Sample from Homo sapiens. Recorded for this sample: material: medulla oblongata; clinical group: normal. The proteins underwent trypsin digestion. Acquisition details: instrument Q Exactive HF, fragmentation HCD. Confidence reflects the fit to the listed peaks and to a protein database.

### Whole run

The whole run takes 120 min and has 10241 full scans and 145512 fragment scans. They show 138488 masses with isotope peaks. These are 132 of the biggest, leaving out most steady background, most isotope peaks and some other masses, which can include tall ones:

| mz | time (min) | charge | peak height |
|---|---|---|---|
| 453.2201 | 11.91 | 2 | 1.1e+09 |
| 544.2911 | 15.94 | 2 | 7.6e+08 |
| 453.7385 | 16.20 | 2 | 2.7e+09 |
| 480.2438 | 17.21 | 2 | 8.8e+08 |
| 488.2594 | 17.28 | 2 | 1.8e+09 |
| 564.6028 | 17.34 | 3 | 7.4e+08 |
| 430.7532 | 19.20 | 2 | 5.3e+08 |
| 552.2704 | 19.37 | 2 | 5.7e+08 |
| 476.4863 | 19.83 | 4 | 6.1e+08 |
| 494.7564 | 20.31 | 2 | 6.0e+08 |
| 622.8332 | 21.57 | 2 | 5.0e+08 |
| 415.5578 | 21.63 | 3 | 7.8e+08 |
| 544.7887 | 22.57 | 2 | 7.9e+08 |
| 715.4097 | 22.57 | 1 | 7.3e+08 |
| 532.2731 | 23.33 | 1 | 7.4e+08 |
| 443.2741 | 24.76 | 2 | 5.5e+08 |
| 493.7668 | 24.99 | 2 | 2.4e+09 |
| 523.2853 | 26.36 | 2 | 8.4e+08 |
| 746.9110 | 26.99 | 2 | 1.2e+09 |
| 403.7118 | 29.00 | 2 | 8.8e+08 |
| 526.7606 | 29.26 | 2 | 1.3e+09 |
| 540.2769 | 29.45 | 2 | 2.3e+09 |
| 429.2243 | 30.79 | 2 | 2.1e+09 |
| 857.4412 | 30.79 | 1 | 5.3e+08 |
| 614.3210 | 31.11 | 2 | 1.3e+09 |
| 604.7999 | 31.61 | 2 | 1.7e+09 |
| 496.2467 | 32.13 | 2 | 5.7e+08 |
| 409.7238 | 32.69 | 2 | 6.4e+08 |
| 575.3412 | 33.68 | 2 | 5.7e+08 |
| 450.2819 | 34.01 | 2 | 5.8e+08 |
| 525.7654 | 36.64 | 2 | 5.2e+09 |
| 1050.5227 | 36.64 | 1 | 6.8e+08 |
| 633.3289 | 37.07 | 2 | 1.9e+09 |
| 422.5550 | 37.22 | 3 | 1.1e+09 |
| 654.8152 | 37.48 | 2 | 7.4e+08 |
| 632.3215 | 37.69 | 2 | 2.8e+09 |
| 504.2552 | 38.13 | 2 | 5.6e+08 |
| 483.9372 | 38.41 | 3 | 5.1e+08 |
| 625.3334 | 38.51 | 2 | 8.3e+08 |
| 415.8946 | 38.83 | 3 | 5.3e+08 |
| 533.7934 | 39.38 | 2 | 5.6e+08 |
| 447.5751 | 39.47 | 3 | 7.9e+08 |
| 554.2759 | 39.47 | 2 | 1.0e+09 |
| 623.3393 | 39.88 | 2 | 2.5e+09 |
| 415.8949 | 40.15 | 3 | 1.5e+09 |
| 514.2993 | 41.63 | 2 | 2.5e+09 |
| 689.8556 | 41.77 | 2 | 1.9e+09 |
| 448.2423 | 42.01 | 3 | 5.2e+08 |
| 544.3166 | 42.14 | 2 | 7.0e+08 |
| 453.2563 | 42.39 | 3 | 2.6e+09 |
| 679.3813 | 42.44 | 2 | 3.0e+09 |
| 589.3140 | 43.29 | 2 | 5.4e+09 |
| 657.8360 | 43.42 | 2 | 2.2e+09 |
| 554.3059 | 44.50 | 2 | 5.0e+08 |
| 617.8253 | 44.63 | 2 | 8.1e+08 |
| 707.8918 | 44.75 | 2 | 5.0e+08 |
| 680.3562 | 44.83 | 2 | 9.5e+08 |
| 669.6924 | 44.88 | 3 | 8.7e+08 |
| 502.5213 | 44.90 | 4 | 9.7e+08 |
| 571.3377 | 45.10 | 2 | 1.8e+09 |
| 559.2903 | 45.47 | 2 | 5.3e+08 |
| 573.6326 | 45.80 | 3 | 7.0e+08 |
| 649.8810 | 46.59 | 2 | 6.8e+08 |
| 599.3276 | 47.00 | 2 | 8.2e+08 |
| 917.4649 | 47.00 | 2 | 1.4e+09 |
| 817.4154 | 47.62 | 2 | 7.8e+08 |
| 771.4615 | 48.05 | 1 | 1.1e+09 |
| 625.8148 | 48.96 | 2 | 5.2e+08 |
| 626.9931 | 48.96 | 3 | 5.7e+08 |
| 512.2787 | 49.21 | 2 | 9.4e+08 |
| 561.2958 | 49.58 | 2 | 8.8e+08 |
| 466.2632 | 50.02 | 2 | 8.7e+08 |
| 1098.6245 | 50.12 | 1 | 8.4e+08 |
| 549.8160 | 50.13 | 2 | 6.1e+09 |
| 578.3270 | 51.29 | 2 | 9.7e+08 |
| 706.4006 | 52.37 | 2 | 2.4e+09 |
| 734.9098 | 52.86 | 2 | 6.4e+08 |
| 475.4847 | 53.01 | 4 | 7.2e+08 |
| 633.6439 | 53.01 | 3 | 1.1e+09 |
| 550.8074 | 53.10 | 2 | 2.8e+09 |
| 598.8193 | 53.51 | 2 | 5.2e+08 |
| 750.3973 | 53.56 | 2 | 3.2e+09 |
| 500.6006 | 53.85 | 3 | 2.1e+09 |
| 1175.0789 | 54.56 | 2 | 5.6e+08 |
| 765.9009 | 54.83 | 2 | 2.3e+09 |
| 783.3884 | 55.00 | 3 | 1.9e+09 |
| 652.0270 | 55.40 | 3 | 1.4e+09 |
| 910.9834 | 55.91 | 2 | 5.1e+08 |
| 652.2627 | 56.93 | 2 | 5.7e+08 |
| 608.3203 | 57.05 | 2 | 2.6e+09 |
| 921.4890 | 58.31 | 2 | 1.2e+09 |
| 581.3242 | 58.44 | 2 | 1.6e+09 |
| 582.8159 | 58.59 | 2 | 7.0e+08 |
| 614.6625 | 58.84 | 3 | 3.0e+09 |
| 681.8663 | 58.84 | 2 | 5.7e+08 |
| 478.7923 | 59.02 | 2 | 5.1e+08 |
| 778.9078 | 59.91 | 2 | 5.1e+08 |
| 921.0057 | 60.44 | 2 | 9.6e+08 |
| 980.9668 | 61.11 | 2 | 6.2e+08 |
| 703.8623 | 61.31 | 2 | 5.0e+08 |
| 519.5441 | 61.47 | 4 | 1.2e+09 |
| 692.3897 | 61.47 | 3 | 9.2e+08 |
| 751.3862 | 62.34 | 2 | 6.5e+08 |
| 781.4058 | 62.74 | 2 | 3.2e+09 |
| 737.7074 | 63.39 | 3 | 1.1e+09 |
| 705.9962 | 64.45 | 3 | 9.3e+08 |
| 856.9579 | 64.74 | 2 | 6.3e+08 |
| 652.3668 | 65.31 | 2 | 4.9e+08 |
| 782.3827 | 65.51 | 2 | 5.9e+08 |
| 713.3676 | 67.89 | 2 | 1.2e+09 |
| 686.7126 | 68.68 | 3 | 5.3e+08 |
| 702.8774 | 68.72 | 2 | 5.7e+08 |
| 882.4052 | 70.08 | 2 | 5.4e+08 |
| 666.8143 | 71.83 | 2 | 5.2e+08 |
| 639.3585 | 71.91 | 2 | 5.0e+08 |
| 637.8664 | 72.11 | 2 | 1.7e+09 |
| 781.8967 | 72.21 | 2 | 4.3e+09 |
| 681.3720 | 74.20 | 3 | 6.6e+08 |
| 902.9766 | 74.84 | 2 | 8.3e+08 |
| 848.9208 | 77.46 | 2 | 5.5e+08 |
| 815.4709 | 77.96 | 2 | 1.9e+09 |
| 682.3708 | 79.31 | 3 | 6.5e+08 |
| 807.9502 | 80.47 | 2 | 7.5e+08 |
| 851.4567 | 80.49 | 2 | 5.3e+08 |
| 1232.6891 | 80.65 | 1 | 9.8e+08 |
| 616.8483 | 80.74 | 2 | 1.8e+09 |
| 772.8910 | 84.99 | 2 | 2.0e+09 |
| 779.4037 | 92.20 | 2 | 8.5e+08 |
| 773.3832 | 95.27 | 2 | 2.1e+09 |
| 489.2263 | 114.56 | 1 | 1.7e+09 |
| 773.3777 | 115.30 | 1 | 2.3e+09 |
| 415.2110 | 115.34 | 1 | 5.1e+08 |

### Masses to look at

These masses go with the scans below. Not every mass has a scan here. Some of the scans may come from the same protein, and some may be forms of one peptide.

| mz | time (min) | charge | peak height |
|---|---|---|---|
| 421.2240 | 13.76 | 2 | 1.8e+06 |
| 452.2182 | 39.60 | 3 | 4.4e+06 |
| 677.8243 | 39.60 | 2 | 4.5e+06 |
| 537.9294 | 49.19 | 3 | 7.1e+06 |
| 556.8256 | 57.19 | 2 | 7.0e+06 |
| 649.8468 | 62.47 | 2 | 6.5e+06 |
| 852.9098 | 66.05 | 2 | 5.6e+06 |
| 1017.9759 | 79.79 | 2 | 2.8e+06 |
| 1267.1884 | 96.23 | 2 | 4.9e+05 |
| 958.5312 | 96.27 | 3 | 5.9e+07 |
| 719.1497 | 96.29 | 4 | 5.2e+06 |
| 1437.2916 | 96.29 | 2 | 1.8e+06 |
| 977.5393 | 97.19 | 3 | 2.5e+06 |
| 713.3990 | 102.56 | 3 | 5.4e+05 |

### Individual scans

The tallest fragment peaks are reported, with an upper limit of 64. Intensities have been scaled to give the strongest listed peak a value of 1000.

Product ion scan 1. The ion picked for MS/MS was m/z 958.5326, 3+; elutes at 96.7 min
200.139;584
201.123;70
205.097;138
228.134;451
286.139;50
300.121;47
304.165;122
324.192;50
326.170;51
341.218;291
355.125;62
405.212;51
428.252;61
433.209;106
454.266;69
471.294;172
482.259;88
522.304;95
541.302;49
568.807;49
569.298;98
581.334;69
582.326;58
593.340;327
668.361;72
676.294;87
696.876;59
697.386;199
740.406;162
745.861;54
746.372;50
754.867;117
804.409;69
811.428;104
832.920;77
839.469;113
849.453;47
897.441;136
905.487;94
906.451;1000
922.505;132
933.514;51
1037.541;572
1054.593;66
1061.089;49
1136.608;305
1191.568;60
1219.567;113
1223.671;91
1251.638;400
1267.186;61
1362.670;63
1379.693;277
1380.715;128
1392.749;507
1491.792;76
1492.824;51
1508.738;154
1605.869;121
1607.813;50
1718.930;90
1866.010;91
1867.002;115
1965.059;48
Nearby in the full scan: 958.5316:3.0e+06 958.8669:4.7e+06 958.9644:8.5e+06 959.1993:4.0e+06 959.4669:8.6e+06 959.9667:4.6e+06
Best match: NLISPDLGVVFLNVPENLKNPEPNIK
Estimated confidence: very strong, 99%
Close rivals: none
Peak identities:
200.139: a2
1392.749: y12
228.134: b2
341.218: b3
697.386: y6
471.294: y4
922.505: y8-17
1605.869: y14
1867.002: y16 isotope
811.428: y7
1866.010: y16
1223.671: y22^2+
1718.930: y15
482.259: int(PDLGV)
454.266: y4-17
428.252: b4
1267.186: y23^2+
696.876: y12^2+
582.326: y5-18
326.170: int(PDL)
933.514: y16^2+
286.139: int(DLG)
324.192: b3-17
1061.089: y19^2+
1965.059: y17
300.121: int(SPD)

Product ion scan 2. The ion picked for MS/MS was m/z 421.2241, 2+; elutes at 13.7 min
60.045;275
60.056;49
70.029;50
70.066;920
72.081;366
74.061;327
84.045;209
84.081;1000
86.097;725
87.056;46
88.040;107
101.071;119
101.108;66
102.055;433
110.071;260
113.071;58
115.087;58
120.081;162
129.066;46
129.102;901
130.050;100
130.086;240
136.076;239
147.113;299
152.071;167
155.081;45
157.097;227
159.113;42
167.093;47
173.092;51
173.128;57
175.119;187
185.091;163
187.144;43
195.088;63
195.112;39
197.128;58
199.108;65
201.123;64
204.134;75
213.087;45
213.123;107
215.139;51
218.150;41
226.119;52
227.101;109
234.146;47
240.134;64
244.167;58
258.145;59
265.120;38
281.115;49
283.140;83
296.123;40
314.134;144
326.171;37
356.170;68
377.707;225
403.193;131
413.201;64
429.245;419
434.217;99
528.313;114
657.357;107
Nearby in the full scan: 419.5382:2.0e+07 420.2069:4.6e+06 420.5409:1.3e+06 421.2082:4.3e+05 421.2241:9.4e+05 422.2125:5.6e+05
Best match: SPEVPGQK
Estimated confidence: very strong, 98%
Close rivals: none
Peak identities:
84.081: immonium K-17
70.066: immonium P
129.102: y1-18
102.055: immonium E
429.245: y4
72.081: immonium V
147.113: y1
60.045: a1
130.086: y1-17
157.097: a2
377.707: y7^2+
84.045: immonium E-18
185.091: b2
314.134: b3
101.071: immonium Q
528.313: y5
657.357: y6
283.140: int(PGQ)
101.108: immonium K
413.201: b4
258.145: y2-17
296.123: b3-18
326.171: int(PEV)

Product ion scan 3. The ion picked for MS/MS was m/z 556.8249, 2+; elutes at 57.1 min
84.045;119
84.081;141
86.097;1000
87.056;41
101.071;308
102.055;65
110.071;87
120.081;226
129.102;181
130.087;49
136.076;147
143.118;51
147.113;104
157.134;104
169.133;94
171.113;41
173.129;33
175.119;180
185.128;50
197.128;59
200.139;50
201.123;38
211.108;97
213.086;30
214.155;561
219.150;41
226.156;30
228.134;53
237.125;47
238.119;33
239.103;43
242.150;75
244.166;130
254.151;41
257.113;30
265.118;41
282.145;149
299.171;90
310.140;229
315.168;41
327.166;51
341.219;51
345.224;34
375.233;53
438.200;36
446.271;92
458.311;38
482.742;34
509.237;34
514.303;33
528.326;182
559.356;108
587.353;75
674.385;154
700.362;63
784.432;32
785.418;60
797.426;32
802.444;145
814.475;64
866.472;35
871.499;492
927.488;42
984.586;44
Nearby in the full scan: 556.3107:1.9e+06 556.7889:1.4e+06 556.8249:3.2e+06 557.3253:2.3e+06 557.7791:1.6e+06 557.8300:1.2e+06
Best match: [Carbamidomethyl]-AIGNIELGIR
Estimated confidence: strong, 85%
Close rivals: none
Peak identities:
86.097: immonium L/I
214.155: a2
871.499: y8
101.071: a1
175.119: y1
84.045: immonium E-18
299.171: b3
587.353: y5
242.150: b2
102.055: immonium E
814.475: y7
228.134: int(NI)
143.118: int(IG-28)
200.139: int(NI-28)
984.586: y9
87.056: immonium N
171.113: int(IG)
458.311: y4
345.224: y3

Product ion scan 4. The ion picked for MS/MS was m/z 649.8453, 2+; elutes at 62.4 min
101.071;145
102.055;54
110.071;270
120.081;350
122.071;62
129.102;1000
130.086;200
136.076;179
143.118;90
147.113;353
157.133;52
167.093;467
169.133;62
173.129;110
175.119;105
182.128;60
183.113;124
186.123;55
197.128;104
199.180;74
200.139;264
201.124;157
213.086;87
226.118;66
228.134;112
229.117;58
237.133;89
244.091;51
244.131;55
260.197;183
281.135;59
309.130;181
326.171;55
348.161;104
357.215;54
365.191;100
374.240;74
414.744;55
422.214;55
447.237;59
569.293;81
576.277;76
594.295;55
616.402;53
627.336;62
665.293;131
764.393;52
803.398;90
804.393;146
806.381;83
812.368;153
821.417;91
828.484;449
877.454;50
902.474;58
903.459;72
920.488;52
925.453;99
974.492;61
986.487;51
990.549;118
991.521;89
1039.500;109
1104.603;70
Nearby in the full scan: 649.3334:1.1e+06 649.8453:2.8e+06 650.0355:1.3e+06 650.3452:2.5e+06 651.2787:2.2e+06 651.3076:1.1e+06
Best match: [Carbamidomethyl]-HNLQDFINIK
Estimated confidence: weak, 60%
Close rivals: H[Carbamidomethyl]NLQDFINIK, very weak, 25%
The site of the modification is ambiguous.
Peak identities for the first candidate:
129.102: y1-18
167.093: a1
147.113: y1
120.081: immonium F
110.071: immonium H
130.086: y1-17
260.197: y2
309.130: b2
812.368: b6
101.071: immonium Q
665.293: b5
1039.500: b8
925.453: b7
374.240: y3
1104.603: y9
281.135: a2
422.214: b3
357.215: y3-17

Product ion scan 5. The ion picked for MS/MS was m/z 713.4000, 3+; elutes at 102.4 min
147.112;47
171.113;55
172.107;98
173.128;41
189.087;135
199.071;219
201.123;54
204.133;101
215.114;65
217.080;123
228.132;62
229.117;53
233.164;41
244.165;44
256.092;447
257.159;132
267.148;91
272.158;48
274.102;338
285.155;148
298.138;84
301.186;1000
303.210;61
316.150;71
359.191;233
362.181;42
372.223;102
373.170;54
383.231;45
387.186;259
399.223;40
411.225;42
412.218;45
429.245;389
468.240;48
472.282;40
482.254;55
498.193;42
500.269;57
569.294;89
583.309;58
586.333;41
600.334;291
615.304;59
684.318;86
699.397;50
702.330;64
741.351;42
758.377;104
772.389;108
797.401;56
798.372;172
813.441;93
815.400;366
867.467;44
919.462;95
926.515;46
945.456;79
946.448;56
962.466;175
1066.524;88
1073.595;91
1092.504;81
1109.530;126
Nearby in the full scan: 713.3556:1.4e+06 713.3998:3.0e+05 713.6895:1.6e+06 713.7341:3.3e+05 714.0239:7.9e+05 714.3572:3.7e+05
Best match: [Carbamidomethyl]-NLISPDLGVVFLNVPENLK
Estimated confidence: very weak, 35%
Close rivals: none
Peak identities:
600.334: y5
285.155: b2
257.159: a2
813.441: y7
1073.595: y9
267.148: b2-18
583.309: y5-17
699.397: y6
468.240: b4-17
147.112: y1
926.515: y8
867.467: b8

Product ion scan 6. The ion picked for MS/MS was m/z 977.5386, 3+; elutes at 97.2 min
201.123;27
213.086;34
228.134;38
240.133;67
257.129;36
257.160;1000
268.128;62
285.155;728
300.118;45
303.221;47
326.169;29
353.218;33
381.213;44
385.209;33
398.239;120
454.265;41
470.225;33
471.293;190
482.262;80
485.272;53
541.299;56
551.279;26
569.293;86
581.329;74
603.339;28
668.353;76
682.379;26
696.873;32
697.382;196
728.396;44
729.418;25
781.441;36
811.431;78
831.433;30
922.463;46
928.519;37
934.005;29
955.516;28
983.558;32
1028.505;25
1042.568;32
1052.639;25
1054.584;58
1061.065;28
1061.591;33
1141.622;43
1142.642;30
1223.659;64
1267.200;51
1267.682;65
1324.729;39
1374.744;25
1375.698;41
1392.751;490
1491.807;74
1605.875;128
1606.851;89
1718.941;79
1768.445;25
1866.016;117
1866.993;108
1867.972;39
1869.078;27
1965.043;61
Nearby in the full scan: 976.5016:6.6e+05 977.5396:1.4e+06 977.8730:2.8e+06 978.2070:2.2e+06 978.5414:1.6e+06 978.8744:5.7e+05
Best match: [Carbamidomethyl]-NLISPDLGVVFLNVPENLKNPEPNIK
Estimated confidence: very weak, 35%
Close rivals: none
Peak identities:
257.160: a2
285.155: b2
1392.751: y12
697.382: y6
471.293: y4
1605.875: y14
398.239: b3
1866.016: y16
482.262: int(PDLGV)
1718.941: y15
811.431: y7
1491.807: y13
581.329: int(PDLGVV)
1223.659: y22^2+
268.128: b2-17
1965.043: y17
485.272: b4
1267.200: y23^2+
300.118: int(SPD)
381.213: b3-17
454.265: y4-17
1375.698: y12-17
228.134: int(LN)
213.086: int(PD)
385.209: int(DLGV)
696.873: y12^2+
326.169: int(PDL)
201.123: int(IS)
551.279: int(PEPNI)
1374.744: y12-18

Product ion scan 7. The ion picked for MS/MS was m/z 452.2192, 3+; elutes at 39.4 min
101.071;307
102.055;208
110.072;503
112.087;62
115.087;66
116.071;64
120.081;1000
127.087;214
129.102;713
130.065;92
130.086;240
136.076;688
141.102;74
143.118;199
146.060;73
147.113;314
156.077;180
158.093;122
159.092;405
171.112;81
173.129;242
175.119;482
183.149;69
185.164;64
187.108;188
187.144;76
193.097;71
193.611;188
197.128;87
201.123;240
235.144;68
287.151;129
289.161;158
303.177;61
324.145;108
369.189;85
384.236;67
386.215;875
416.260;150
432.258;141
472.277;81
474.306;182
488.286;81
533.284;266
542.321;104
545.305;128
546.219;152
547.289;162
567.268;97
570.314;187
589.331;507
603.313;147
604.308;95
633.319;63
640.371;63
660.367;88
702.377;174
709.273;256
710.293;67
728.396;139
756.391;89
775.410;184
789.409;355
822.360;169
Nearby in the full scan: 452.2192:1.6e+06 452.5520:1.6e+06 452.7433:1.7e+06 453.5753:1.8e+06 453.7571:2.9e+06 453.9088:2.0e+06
Best match: KPC[Carbamidomethyl]C[Carbamidomethyl]YIFPGGR
Estimated confidence: very strong, 99%
Close rivals: none
Peak identities:
120.081: immonium F
386.215: y4
136.076: immonium Y
175.119: y1
533.284: y5
709.273: b5
193.611: y4^2+
822.360: b6
289.161: y3
546.219: b4
158.093: y1-17
369.189: y4-17
112.087: immonium R-17

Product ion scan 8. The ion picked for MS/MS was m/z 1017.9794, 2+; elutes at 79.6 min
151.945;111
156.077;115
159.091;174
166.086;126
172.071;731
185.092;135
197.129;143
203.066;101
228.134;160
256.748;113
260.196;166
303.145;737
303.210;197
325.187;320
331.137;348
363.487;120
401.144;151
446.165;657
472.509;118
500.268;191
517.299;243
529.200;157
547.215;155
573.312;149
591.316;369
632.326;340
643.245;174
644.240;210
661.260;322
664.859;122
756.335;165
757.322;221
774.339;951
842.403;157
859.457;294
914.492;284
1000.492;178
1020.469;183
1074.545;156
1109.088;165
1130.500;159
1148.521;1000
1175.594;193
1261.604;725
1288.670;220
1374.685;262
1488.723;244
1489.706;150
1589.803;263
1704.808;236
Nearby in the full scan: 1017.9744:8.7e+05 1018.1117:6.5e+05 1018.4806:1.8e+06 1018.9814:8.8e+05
Best match: [Carbamidomethyl]-SWDTNLIEC[Carbamidomethyl]NLDQELK
Estimated confidence: moderate, 65%
Close rivals: none
Peak identities:
1148.521: y9
774.339: b6
303.145: a2
1261.604: y10
446.165: b3
331.137: b2
632.326: y5
661.260: b5
859.457: y7
1589.803: y13
1374.685: y11
1488.723: y12
517.299: y4
1704.808: y14
757.322: b6-17
644.240: b5-17
500.268: y4-17
159.091: immonium W
643.245: b5-18
260.196: y2
756.335: b6-18
228.134: int(NL)
1130.500: y9-18
529.200: b4-18
547.215: b4

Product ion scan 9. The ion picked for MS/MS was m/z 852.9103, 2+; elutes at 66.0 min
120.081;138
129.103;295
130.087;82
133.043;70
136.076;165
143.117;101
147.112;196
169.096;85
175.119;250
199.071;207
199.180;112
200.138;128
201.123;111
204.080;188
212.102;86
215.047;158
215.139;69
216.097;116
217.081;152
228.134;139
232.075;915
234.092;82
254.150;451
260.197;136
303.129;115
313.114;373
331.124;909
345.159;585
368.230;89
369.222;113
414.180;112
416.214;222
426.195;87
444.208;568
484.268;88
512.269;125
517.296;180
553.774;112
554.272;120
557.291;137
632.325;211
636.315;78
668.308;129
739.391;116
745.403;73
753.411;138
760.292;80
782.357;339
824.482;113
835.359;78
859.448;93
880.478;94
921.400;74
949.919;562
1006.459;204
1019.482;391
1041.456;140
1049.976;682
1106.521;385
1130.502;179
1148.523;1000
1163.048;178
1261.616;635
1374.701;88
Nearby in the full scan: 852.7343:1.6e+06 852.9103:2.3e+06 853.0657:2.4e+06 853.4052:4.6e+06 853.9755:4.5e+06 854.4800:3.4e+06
Best match: DTNLIEC[Carbamidomethyl]NLDQELK
Estimated confidence: very strong, 99%
Close rivals: none
Peak identities:
1148.523: y9
331.124: b3
1261.616: y10
444.208: b4
1019.482: y8
313.114: b3-18
129.103: y1-18
416.214: a4
632.325: y5
199.071: b2-18
147.112: y1
517.296: y4
1130.502: y9-18
217.081: b2
228.134: int(NL)
557.291: b5
260.197: y2
200.138: int(NL-28)
216.097: int(TN)
303.129: a3
859.448: y7
1374.701: y11
426.195: b4-18
130.087: y1-17
745.403: y6
133.043: immonium C(cam)

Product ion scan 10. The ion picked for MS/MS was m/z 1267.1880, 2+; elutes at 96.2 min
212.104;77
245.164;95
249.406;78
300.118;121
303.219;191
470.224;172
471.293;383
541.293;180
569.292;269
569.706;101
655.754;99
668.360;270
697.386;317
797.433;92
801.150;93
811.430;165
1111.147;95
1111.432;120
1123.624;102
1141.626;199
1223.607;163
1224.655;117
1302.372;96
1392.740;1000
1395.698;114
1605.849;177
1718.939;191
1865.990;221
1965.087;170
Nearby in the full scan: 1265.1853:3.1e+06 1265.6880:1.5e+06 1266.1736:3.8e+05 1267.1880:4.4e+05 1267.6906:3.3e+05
Against scan 1, the neutral mass is about 340.21 Da lighter. Shared peaks include scan 1's y4, y6, y7, y12, y14, y15, y16 and y17.
Best match: SPDLGVVFLNVPENLKNPEPNIK
Estimated confidence: strong, 90%
Close rivals: none
Peak identities:
1392.740: y12
471.293: y4
697.386: y6
668.360: b7
569.292: b6
1865.990: y16
1141.626: b11
1718.939: y15
541.293: a6
1605.849: y14
470.224: b5
1965.087: y17
811.430: y7
300.118: b3
1123.624: b11-18
212.104: int(NP)

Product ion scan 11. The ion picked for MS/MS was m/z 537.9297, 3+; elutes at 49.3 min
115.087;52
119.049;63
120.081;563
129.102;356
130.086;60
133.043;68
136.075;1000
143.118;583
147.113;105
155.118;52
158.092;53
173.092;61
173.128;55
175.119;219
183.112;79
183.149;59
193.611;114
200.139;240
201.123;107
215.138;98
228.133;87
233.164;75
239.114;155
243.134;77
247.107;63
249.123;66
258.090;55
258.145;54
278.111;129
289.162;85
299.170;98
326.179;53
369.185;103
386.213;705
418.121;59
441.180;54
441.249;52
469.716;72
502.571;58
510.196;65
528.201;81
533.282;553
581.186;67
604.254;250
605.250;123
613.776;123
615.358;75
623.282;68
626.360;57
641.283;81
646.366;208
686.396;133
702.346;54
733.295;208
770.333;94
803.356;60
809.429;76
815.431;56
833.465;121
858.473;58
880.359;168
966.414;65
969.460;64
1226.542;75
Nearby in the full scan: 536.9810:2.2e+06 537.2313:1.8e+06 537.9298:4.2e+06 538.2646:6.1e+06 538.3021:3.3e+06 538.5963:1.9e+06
Best match: [Carbamidomethyl]-LSKPC[Carbamidomethyl]C[Carbamidomethyl]YIFPGGR
Estimated confidence: weak, 40%
Close rivals: LSK[Carbamidomethyl]PC[Carbamidomethyl]C[Carbamidomethyl]YIFPGGR, very weak, 30%
The site of the modification is ambiguous.
Peak identities for the first candidate:
136.075: immonium Y
386.213: y4
143.118: a1
120.081: immonium F
533.282: y5
175.119: y1
646.366: y6
613.776: y10^2+
193.611: y4^2+
369.185: y4-17
289.162: y3
809.429: y7
1226.542: y10
133.043: immonium C(cam)
581.186: int(PC[Carbamidomethyl]C[Carbamidomethyl]Y)
966.414: b7
969.460: y8
803.356: b6
418.121: int(PC[Carbamidomethyl]C[Carbamidomethyl])
258.090: int(PC[Carbamidomethyl])
258.145: b2
158.092: y1-17

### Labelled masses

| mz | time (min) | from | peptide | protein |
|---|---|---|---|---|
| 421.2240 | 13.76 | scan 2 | SPEVPGQK | MAP1B |
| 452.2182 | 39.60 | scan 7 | KPC[Carbamidomethyl]C[Carbamidomethyl]YIFPGGR | MAP1B (or a close relative) |
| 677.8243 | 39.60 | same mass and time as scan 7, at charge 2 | KPC[Carbamidomethyl]C[Carbamidomethyl]YIFPGGR | MAP1B (or a close relative) |
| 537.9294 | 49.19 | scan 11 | [Carbamidomethyl]-LSKPC[Carbamidomethyl]C[Carbamidomethyl]YIFPGGR (only a guess) | MAP1B (or a close relative), if the peptide is right |
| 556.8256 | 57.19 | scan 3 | [Carbamidomethyl]-AIGNIELGIR | MAP1B |
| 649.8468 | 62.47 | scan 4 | [Carbamidomethyl]-HNLQDFINIK (site uncertain) | MAP1B |
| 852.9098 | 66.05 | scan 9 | DTNLIEC[Carbamidomethyl]NLDQELK | MAP1B |
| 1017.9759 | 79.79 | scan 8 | [Carbamidomethyl]-SWDTNLIEC[Carbamidomethyl]NLDQELK (uncertain) | MAP1B, if the peptide is right |
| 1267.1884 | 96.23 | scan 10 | SPDLGVVFLNVPENLKNPEPNIK | MAP1B |
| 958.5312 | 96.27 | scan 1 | NLISPDLGVVFLNVPENLKNPEPNIK | MAP1B |
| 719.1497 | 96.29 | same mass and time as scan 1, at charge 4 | NLISPDLGVVFLNVPENLKNPEPNIK | MAP1B |
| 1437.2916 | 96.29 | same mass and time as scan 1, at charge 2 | NLISPDLGVVFLNVPENLKNPEPNIK | MAP1B |
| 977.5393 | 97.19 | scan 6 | [Carbamidomethyl]-NLISPDLGVVFLNVPENLKNPEPNIK (only a guess) | MAP1B, if the peptide is right |
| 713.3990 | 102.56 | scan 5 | [Carbamidomethyl]-NLISPDLGVVFLNVPENLK (only a guess) | MAP1B, if the peptide is right |

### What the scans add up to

- Scans 1, 2, 3, 4, 7, 9 and 10: 7 peptides of Microtubule-associated protein 1B (MAP1B, P46821). These scans cover residues 55-64, 67-80, 91-98, 204-213, 259-269 and 348-373 of its 2468 residues. 1 of the peptides could also come from a close relative. Scans 5, 6, 8 and 11 may belong here too.